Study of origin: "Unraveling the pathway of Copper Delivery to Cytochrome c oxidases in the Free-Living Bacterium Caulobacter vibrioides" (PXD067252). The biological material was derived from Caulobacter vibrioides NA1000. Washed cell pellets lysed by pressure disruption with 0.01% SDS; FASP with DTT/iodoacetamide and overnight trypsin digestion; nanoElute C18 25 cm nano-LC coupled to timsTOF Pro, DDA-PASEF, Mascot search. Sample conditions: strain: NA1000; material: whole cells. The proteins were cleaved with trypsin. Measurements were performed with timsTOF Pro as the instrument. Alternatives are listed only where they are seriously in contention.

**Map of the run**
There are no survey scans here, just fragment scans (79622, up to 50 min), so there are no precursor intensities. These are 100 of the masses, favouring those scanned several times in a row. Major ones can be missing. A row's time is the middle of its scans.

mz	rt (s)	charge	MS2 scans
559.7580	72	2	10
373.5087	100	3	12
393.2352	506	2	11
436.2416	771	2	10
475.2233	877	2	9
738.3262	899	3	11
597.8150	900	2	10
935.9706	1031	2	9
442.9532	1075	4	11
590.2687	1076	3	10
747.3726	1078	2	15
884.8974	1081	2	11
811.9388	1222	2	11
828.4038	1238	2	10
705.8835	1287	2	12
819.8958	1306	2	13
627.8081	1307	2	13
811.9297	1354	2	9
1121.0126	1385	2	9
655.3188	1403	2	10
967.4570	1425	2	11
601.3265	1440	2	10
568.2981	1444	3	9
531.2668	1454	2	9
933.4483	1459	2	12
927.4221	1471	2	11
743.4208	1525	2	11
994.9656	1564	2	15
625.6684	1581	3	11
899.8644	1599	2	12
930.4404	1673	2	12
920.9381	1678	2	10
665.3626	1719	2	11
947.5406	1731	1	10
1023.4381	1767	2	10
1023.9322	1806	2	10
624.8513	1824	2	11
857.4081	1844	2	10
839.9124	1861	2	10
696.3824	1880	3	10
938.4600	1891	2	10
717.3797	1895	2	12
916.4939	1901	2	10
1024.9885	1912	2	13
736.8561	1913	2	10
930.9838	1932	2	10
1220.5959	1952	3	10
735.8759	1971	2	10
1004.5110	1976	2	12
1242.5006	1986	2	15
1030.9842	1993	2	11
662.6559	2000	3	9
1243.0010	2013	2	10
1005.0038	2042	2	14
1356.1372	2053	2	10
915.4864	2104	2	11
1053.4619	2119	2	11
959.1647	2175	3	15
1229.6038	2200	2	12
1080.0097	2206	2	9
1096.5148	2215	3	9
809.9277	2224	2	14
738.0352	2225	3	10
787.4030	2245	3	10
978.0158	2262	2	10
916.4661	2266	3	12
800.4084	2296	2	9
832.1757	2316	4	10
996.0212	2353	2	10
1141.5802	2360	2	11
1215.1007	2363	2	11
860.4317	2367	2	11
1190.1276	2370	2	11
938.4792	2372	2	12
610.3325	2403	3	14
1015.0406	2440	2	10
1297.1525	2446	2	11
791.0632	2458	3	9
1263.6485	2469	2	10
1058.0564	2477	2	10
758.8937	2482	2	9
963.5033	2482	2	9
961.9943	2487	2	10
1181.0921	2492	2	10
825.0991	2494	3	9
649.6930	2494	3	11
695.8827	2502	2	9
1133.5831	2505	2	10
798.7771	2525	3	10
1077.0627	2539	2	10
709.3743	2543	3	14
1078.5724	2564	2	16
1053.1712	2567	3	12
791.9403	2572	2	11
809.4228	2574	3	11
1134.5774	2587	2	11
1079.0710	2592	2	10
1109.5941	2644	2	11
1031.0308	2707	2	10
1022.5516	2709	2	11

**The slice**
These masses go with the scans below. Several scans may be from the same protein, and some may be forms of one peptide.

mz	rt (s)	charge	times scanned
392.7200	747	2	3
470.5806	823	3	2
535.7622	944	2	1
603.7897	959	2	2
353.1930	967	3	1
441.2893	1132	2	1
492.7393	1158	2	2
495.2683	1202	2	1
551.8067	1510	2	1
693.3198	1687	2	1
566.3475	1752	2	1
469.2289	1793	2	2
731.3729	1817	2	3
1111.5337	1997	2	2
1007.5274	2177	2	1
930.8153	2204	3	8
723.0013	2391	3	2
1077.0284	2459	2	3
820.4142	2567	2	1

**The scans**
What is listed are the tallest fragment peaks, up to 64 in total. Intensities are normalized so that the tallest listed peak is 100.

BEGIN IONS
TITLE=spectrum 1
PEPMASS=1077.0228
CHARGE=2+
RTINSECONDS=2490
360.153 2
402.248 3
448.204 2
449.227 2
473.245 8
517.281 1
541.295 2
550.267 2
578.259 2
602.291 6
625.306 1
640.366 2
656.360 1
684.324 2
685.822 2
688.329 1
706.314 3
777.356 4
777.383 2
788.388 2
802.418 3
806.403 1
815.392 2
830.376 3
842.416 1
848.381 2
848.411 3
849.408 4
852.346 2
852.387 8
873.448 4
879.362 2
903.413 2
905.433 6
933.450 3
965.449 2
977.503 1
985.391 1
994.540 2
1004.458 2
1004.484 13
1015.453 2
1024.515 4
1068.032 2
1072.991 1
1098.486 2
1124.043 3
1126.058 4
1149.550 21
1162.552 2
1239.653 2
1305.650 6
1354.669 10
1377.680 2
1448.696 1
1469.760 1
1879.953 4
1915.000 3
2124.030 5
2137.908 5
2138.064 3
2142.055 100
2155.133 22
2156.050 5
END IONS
Ranked matches: unidentified

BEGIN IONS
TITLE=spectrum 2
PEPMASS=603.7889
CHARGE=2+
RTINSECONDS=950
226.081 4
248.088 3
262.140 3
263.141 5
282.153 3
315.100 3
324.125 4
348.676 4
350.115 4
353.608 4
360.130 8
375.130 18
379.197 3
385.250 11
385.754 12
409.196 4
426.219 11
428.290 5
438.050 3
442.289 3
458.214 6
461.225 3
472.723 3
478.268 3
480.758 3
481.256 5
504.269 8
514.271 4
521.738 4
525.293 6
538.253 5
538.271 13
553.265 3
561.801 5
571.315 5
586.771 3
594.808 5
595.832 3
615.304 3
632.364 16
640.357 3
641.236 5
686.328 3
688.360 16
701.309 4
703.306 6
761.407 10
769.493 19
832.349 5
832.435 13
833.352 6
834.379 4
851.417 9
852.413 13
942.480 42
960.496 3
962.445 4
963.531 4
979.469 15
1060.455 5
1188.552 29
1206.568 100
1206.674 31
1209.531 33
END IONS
Ranked matches:
  MDQAEKELDK [almost certain]
Protein: Uncharacterized protein (CCNA_02852, A0A0H3CA54)
Peak assignments:
mz,ion
262.140,y2
375.130,b3
480.758,y8++
504.269,y4
521.738,b9-H2O++
538.271,y9++
632.364,y5
703.306,b6
761.407,y6
832.349,b7
832.435,y7
942.480,y8-H2O
960.496,y8
1060.455,b9
1206.568,precursor

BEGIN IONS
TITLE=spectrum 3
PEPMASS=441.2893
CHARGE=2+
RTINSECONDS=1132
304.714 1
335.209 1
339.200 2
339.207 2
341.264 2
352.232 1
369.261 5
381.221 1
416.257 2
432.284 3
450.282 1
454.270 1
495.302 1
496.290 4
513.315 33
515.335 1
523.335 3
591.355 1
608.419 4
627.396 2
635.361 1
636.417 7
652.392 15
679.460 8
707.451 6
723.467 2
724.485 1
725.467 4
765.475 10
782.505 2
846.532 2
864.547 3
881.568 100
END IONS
Ranked matches:
  VIRPGLAR [almost certain]
Protein: Thymidylate kinase (tmk, Q9RQJ9)
Peak assignments:
mz,ion
335.209,y6++
339.200,internal PGLA
341.264,a3
352.232,b3-NH3
369.261,b3
416.257,y4
432.284,precursor-H2O++
496.290,y5-NH3
513.315,y5
523.335,b5
608.419,a6
636.417,b6
652.392,y6-NH3
679.460,a7
707.451,b7
765.475,y7-NH3
782.505,y7
881.568,precursor

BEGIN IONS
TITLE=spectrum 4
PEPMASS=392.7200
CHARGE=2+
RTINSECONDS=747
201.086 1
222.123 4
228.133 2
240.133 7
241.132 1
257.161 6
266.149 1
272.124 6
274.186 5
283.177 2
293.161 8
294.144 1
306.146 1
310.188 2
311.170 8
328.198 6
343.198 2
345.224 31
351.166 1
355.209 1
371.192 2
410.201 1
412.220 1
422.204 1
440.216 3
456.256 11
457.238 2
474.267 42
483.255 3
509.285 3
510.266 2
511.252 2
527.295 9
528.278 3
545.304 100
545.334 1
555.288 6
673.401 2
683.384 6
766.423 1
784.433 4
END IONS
Ranked matches:
  [Gln->pyro-Glu]-QKAEAVR [almost certain]
Protein: Small ribosomal subunit protein bS21 (rpsU, Q9A3A7)
Peak assignments:
mz,ion
201.086,internal AE
222.123,b2-H2O
240.133,b2
257.161,y2-NH3
272.124,internal AEA
274.186,y2
283.177,a3
293.161,b3-H2O
294.144,b3-NH3
311.170,b3
328.198,y3-NH3
345.224,y3
371.192,internal AEAV
412.220,a4
422.204,b4-H2O
440.216,b4
456.256,y4-H2O
457.238,y4-NH3
474.267,y4
483.255,a5
511.252,b5
527.295,y5-H2O
528.278,y5-NH3
545.304,y5
673.401,y6
784.433,precursor

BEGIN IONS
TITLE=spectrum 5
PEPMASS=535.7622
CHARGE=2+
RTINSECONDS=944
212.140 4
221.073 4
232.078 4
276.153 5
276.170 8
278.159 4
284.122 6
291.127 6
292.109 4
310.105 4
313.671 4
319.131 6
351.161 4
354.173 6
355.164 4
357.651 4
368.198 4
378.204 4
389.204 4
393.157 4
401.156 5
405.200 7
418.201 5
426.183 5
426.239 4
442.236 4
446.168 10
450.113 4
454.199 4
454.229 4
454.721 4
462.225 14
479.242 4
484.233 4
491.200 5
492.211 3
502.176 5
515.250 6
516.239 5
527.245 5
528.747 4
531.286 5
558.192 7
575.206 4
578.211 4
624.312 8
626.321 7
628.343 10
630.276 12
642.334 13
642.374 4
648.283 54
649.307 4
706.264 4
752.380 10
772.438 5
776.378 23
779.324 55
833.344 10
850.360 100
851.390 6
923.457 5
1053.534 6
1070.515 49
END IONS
Ranked matches:
  FFKEEQDK [almost certain]
Protein: Ring hydroxylating dioxygenase, alpha-subunit (CCNA_03222, A0A0H3CB50)
Peak assignments:
mz,ion
405.200,b6++
454.199,b7-NH3++
462.225,y7++
502.176,internal EEQD
527.245,precursor-NH3++
630.276,y5-H2O
648.283,y5
776.378,y6
923.457,y7
1070.515,precursor

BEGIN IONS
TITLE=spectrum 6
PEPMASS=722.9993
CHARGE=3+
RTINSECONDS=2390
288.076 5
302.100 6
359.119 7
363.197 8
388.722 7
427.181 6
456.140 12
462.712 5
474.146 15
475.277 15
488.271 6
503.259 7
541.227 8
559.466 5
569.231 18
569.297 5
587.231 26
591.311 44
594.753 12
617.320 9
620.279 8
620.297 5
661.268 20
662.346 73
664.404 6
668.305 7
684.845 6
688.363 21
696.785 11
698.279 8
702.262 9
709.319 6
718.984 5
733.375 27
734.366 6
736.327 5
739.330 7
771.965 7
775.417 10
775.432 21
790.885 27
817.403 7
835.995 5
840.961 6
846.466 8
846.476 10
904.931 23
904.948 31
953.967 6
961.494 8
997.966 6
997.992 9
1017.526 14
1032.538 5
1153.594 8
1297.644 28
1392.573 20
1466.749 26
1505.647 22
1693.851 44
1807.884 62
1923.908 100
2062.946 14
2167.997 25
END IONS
Ranked matches:
  DGADDLDPAHGAADALADLSTR [almost certain]
Protein: HAD family hydrolase (CCNA_02548, A0A0H3CA24)
Peak assignments:
mz,ion
302.100,internal ADD
359.119,b4
363.197,y3
456.140,b5-H2O
474.146,b5
587.231,b6
591.311,y5
594.753,b13-H2O++
661.268,b14++
662.346,y6
684.845,y14++
696.785,b15++
702.262,b7
733.375,y15++
775.432,y7
790.885,y16++
846.466,y8
904.948,y18++
961.494,y9
997.966,y20++
1032.538,y10
1297.644,y13
1392.573,b15
1505.647,b16
1693.851,y17
1923.908,y19

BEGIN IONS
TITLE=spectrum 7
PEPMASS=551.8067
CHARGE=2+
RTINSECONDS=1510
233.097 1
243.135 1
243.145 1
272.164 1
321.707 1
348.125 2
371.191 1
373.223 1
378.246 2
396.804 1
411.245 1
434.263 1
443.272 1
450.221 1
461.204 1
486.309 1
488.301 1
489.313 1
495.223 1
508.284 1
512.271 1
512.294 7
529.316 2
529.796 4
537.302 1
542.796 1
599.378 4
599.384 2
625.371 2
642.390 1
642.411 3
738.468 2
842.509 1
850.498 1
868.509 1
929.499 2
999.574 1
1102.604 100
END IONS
Ranked matches:
  SMELITRPR [almost certain]
Protein: ExoD-family ABC transport membrane permease (CCNA_03712, A0A0H3CFQ8)
Peak assignments:
mz,ion
321.707,y5++
348.125,b3
378.246,y6++
411.245,y3-NH3
434.263,y7-NH3++
461.204,b4
508.284,y8++
512.294,y4-NH3
529.316,y4
542.796,precursor-H2O++
625.371,y5-NH3
642.411,y5
738.468,y6-NH3
1102.604,precursor

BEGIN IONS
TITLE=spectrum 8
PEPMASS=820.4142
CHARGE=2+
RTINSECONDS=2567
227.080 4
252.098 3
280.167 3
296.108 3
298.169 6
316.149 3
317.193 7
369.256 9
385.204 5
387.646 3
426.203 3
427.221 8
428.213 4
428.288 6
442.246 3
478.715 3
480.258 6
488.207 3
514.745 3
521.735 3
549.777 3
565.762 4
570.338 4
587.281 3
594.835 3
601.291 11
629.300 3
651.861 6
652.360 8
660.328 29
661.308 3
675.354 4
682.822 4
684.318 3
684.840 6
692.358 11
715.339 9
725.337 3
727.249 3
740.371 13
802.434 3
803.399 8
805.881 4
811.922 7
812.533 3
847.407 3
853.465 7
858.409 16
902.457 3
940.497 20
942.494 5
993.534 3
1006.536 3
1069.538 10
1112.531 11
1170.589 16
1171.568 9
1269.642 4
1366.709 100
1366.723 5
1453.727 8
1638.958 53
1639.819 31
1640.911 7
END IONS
Ranked matches:
  WSPVTESLLM[Oxidation]YAAR [almost certain]
Protein: Thymidylate kinase (tmk, Q9RQJ9)
Peak assignments:
mz,ion
317.193,y3
427.221,internal PVTE
480.258,y4
675.354,y12-NH3++
740.371,y6
853.465,y7
940.497,y8
1069.538,y9
1170.589,y10
1269.642,y11
1366.709,y12
1453.727,y13
1639.819,precursor

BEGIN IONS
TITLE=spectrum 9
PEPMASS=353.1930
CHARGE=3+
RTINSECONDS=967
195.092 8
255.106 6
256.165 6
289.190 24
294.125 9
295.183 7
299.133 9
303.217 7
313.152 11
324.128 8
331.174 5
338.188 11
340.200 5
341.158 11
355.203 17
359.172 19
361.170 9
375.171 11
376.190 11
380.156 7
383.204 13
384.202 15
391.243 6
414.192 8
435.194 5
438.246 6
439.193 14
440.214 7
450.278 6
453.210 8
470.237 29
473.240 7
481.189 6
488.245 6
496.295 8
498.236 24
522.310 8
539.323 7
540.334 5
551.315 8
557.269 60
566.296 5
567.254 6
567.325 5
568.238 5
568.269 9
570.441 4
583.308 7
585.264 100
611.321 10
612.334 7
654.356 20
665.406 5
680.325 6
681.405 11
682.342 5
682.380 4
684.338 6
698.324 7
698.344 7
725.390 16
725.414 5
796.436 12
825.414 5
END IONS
Ranked matches:
  SDRPELAAAK [highly likely]
Protein: Electron transfer flavoprotein subunit alpha (CCNA_00763, A0A0H3C7R1)
Peak assignments:
mz,ion
256.165,internal LAA
289.190,y3
331.174,a3
341.158,b3-H2O
359.172,b3
376.190,b7-H2O++
383.204,internal RPE
439.193,b4-NH3
557.269,a5
567.254,b5-H2O
568.238,b5-NH3
585.264,b5
680.325,b6-H2O
681.405,y7-H2O
682.380,y7-NH3
698.344,b6

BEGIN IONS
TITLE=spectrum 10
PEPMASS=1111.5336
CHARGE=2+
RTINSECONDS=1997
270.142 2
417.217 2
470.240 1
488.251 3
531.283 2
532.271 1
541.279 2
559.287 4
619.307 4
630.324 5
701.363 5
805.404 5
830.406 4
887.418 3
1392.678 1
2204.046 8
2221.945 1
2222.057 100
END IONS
Ranked matches:
  PTAFAAAAEGGSASVESVSGADAAK [highly likely]
Protein: Electron transfer flavoprotein subunit alpha (CCNA_00763, A0A0H3C7R1)
Peak assignments:
mz,ion
270.142,b3
417.217,b4
470.240,b5-H2O
488.251,b5
532.271,y6
541.279,b6-H2O
559.287,b6
619.307,y7
630.324,b7
701.363,b8
805.404,y9
830.406,b9
887.418,b10
1392.678,y16
2222.057,precursor

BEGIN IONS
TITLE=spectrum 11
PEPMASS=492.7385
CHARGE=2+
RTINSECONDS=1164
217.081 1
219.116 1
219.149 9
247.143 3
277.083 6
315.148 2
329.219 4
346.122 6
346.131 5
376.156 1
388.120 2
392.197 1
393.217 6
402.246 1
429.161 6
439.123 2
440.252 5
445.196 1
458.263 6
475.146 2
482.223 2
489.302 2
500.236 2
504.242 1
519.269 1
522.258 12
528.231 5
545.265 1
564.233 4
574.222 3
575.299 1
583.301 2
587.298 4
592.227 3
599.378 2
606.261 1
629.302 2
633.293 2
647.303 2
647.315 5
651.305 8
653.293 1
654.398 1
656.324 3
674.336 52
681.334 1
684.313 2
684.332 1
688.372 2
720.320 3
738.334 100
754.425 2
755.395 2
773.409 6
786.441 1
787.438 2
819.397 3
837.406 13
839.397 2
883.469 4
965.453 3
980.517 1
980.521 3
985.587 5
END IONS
Ranked matches:
  FVSEEM[Oxidation]VK [almost certain]
Protein: Electron transfer flavoprotein subunit alpha (CCNA_00763, A0A0H3C7R1)
Peak assignments:
mz,ion
217.081,internal SE
219.149,a2
247.143,b2
329.219,y3-CH4SO
376.156,internal EM[Oxidation]V
393.217,y3
445.196,internal VSEE
458.263,y4-CH4SO
504.242,y4-H2O
522.258,y4
633.293,y5-H2O
651.305,y5
674.336,y6-CH4SO
720.320,y6-H2O
738.334,y6
773.409,y7-CH4SO
819.397,y7-H2O
837.406,y7

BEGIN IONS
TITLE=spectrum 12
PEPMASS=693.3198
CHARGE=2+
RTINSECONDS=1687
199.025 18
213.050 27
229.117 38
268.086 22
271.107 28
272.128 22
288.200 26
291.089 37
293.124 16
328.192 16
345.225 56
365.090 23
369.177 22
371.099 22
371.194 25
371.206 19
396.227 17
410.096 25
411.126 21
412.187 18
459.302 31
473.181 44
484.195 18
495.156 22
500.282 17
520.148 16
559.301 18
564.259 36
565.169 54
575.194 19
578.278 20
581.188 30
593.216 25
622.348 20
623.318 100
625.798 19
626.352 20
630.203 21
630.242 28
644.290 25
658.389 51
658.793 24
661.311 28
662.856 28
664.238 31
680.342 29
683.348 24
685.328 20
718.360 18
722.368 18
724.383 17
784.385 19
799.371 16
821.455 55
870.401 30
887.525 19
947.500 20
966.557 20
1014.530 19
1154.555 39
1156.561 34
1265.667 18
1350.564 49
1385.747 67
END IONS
Ranked matches:
  AC[Carbamidomethyl]GM[Oxidation]EVVYDGIR [highly likely]
Protein: Methylmalonyl-CoA mutase MeaA-like protein (CCNA_03177, A0A0H3CCK3)
Peak assignments:
mz,ion
288.200,y2
328.192,y3-NH3
345.225,y3
565.169,b5
623.318,y5
661.311,precursor-CH4SO++
664.238,b6
821.455,y7
1154.555,y10

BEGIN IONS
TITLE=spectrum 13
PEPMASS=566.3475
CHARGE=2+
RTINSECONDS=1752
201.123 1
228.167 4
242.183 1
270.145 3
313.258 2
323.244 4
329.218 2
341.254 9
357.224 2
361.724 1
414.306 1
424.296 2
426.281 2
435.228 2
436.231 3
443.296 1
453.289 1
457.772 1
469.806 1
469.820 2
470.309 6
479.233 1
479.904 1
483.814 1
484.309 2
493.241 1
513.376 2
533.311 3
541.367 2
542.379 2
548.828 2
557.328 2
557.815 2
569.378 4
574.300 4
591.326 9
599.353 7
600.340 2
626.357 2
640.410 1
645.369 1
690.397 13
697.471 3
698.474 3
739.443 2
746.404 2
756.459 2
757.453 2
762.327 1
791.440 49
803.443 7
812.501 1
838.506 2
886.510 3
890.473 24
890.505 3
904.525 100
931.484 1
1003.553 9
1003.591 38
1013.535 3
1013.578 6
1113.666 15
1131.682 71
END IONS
Ranked matches:
  KVITVRPTAF [almost certain]
Protein: Electron transfer flavoprotein subunit alpha (CCNA_00763, A0A0H3C7R1)
Peak assignments:
mz,ion
201.123,internal TV
228.167,b2
270.145,internal PTA
313.258,a3
323.244,b3-H2O
341.254,b3
357.224,internal TVR
424.296,b4-H2O
435.228,y4
470.309,internal ITVR
483.814,b9++
513.376,a5
541.367,b5
574.300,y5-NH3
591.326,y5
690.397,y6
697.471,b6
791.440,y7
886.510,y8-H2O
904.525,y8
1003.591,y9
1131.682,precursor

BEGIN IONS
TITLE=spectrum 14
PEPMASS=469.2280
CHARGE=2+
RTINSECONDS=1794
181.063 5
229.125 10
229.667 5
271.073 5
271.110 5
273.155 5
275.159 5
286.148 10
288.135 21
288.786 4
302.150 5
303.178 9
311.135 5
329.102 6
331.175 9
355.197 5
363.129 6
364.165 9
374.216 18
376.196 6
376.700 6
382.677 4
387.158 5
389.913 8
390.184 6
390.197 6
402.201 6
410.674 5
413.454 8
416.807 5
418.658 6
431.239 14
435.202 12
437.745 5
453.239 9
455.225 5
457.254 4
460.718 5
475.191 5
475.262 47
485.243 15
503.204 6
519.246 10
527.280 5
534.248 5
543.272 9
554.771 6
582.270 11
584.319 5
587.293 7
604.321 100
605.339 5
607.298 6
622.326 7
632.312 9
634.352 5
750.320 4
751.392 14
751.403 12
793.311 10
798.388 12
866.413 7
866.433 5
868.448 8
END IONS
Ranked matches: none found

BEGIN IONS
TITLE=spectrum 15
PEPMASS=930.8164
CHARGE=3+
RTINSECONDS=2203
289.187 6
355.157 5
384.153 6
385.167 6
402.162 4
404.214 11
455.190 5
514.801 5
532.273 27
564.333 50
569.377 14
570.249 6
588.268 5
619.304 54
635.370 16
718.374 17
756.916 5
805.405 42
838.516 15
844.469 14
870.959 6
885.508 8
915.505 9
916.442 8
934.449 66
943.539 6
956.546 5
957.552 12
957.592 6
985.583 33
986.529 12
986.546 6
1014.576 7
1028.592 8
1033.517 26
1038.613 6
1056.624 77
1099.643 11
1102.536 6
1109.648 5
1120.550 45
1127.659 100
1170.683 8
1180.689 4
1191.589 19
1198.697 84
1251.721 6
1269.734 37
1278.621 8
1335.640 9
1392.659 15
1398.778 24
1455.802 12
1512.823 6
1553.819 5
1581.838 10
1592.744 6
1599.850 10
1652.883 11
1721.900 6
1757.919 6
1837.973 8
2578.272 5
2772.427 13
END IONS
Relative to scan 10, this peptide measures about 568.37 Da heavier. Shared peaks include scan 10's y6, y7, y9 and y16. Shifted by that mass: that scan's b3 to 838.516 (b8 here), b4 to 985.583 (b9 here), b5 to 1056.624 (b10 here), b6 to 1127.659 (b11 here), b7 to 1198.697 (b12 here).
Ranked matches:
  VITVRPTAFAAAAEGGSASVESVSGADAAK [almost certain]
Protein: Electron transfer flavoprotein subunit alpha (CCNA_00763, A0A0H3C7R1)
Peak assignments:
mz,ion
289.187,y3
404.214,y4
532.273,y6
564.333,b11++
569.377,b5
619.304,y7
635.370,b13++
718.374,y8
756.916,b16++
805.405,y9
838.516,b8
870.959,b19-NH3++
916.442,y10-H2O
934.449,y10
957.592,a9
985.583,b9
1033.517,y11
1038.613,b10-H2O
1056.624,b10
1102.536,y12-H2O
1109.648,b11-H2O
1120.550,y12
1127.659,b11
1180.689,b12-H2O
1191.589,y13
1198.697,b12
1251.721,b13-H2O
1269.734,b13
1278.621,y14
1335.640,y15
1392.659,y16
1398.778,b14
1455.802,b15
1512.823,b16
1581.838,b17-H2O
1592.744,y18
1599.850,b17
1652.883,b18-H2O
1757.919,b19
2578.272,y28

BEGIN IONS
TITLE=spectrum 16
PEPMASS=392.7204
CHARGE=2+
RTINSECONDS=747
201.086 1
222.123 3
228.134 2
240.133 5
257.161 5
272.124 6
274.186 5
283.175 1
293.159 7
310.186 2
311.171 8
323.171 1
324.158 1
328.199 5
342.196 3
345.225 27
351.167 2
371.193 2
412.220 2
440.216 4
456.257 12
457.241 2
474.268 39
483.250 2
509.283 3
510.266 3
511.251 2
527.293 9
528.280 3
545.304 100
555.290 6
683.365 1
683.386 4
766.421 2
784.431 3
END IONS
Same precursor as scan 4 and at about the same time. Shared peaks include that scan's b2, b3, b4, b5, y2, y3, y4 and y5.
Ranked matches:
  [Gln->pyro-Glu]-QKAEAVR [almost certain]
Protein: Small ribosomal subunit protein bS21 (rpsU, Q9A3A7)
Peak assignments:
mz,ion
201.086,internal AE
222.123,b2-H2O
240.133,b2
257.161,y2-NH3
272.124,internal AEA
274.186,y2
283.175,a3
293.159,b3-H2O
311.171,b3
328.199,y3-NH3
345.225,y3
371.193,internal AEAV
412.220,a4
440.216,b4
456.257,y4-H2O
457.241,y4-NH3
474.268,y4
511.251,b5
527.293,y5-H2O
528.280,y5-NH3
545.304,y5
784.431,precursor

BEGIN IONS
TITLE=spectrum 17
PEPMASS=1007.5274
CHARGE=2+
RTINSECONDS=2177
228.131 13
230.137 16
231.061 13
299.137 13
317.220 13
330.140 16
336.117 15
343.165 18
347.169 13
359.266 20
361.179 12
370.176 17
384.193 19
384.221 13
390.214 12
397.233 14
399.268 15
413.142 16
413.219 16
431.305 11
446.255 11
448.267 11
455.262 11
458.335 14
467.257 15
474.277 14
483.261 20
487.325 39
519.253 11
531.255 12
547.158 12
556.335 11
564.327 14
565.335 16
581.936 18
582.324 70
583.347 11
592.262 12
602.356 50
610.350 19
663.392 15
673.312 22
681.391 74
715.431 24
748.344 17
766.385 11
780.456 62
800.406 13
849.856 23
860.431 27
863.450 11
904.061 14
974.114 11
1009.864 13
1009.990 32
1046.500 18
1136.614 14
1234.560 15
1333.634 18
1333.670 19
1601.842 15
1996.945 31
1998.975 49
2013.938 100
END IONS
Ranked matches:
  GPTGVAVVVSTGEAEDVEAVK [highly likely]
Protein: Methylmalonyl-CoA mutase MeaA-like protein (CCNA_03177, A0A0H3CCK3)
Peak assignments:
mz,ion
228.131,a3
317.220,y3
446.255,y4
455.262,a6
483.261,b6
582.324,b7
663.392,b8-H2O
681.391,b8
766.385,y15++
780.456,b9
860.431,y8
1046.500,y10
1136.614,b13-H2O
1234.560,y12
1333.634,y13

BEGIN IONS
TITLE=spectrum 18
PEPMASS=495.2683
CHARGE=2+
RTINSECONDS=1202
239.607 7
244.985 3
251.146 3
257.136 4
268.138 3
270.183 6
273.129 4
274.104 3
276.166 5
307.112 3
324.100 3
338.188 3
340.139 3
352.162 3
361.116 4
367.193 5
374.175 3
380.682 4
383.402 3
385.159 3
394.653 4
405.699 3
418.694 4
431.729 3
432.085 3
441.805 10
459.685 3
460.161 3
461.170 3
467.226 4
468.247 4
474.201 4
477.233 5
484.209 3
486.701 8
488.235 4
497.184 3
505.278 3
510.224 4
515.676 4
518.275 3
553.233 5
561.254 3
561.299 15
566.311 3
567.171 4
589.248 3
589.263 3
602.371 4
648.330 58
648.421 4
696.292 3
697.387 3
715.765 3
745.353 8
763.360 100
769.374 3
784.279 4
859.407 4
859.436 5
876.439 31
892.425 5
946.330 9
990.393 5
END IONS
Ranked matches:
  IIDSGEVTR [about even]
  LIDSGEVTR [about even]
Protein: Membrane-bound lytic murein transglycosylase B (CCNA_03431, A0A0H3CBK3)
Peak assignments under the best match:
mz,ion
274.104,internal SGE
276.166,y2
468.247,b5-H2O
561.299,y5
648.330,y6
745.353,y7-H2O
763.360,y7
859.407,y8-NH3
876.439,y8

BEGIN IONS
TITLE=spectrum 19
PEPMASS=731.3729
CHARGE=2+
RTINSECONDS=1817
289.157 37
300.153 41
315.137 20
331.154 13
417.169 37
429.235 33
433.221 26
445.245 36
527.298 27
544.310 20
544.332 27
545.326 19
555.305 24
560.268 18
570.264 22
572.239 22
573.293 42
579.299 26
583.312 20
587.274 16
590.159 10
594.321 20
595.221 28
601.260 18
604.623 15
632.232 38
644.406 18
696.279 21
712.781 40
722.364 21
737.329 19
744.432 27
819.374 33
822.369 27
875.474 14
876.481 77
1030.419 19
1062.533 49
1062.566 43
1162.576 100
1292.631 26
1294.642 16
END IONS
Ranked matches:
  AVETGEMTVVGVNR [highly likely]
Protein: Methylmalonyl-CoA mutase MeaA-like protein (CCNA_03177, A0A0H3CCK3)
Peak assignments:
mz,ion
289.157,y2
300.153,b3
429.235,y8-H2O++
445.245,y4
527.298,y5-NH3
544.310,y5
573.293,y11-NH3++
587.274,b6
722.364,precursor-H2O++
744.432,y7
875.474,y8
1162.576,y11

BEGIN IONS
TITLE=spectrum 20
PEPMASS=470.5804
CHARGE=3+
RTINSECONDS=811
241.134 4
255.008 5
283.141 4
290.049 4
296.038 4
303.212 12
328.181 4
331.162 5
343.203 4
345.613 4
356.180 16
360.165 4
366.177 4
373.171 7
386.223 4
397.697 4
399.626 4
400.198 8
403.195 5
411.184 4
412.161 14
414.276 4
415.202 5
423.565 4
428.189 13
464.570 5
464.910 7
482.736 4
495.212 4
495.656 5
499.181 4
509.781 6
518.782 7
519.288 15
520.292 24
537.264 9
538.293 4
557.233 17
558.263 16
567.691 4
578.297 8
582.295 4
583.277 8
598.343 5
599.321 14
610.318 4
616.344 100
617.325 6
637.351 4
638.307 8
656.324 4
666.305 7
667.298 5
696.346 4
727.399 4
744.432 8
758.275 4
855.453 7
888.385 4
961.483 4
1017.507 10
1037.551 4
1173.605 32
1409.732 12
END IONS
Ranked matches:
  HVHYEKPSEKR [almost certain]
Protein: Small ribosomal subunit protein bS21 (rpsU, Q9A3A7)
Peak assignments:
mz,ion
303.212,y2
356.180,b3-H2O
397.697,b6++
400.198,internal VHY
464.570,precursor-H2O+++
464.910,precursor-NH3+++
518.782,y8++
519.288,y4
537.264,b4
578.297,y9-H2O++
599.321,y5-NH3
616.344,y5
638.307,a5
666.305,b5
727.399,y6-NH3
744.432,y6
855.453,y7-H2O
1173.605,y9
1409.732,precursor

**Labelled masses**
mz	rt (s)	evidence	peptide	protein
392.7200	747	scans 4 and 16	[Gln->pyro-Glu]-QKAEAVR	rpsU
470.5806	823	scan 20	HVHYEKPSEKR	rpsU
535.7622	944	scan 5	FFKEEQDK	Ring hydroxylating dioxygenase, alpha-subunit (A0A0H3CB50)
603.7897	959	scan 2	MDQAEKELDK	Uncharacterized protein (A0A0H3CA54)
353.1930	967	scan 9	SDRPELAAAK	Electron transfer flavoprotein subunit alpha (A0A0H3C7R1)
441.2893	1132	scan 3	VIRPGLAR	tmk
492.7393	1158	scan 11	FVSEEM[Oxidation]VK	Electron transfer flavoprotein subunit alpha (A0A0H3C7R1)
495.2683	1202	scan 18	IIDSGEVTR (I or L uncertain)	Membrane-bound lytic murein transglycosylase B (A0A0H3CBK3)
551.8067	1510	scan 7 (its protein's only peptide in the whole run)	SMELITRPR	ExoD-family ABC transport membrane permease (A0A0H3CFQ8) (rests on one peptide)
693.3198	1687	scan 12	AC[Carbamidomethyl]GM[Oxidation]EVVYDGIR	Methylmalonyl-CoA mutase MeaA-like protein (A0A0H3CCK3)
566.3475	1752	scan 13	KVITVRPTAF	Electron transfer flavoprotein subunit alpha (A0A0H3C7R1)
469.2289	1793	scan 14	unknown	-
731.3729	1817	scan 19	AVETGEMTVVGVNR	Methylmalonyl-CoA mutase MeaA-like protein (A0A0H3CCK3)
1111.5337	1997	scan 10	PTAFAAAAEGGSASVESVSGADAAK	Electron transfer flavoprotein subunit alpha (A0A0H3C7R1)
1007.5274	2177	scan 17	GPTGVAVVVSTGEAEDVEAVK	Methylmalonyl-CoA mutase MeaA-like protein (A0A0H3CCK3)
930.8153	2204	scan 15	VITVRPTAFAAAAEGGSASVESVSGADAAK	Electron transfer flavoprotein subunit alpha (A0A0H3C7R1)
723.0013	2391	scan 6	DGADDLDPAHGAADALADLSTR	HAD family hydrolase (A0A0H3CA24)
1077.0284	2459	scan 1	unknown	-
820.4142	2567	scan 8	WSPVTESLLM[Oxidation]YAAR	tmk

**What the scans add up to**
- Scans 3 and 8: 2 peptides of Thymidylate kinase (tmk, Q9RQJ9). These scans cover residues 62-75 and 82-89 of its 208 residues.
- Scans 4, 16 and 20: 2 peptides of Small ribosomal subunit protein bS21 (rpsU, Q9A3A7). These scans cover residues 44-54 and 57-63 of its 87 residues.
- Scans 9, 10, 11, 13 and 15: 5 peptides of Electron transfer flavoprotein subunit alpha (CCNA_00763, A0A0H3C7R1). These scans cover residues 143-173 and 176-193 of its 313 residues.
- Scans 12, 17 and 19: 3 peptides of Methylmalonyl-CoA mutase MeaA-like protein (CCNA_03177, A0A0H3CCK3). These scans cover residues 392-405, 495-515 and 554-565 of its 662 residues.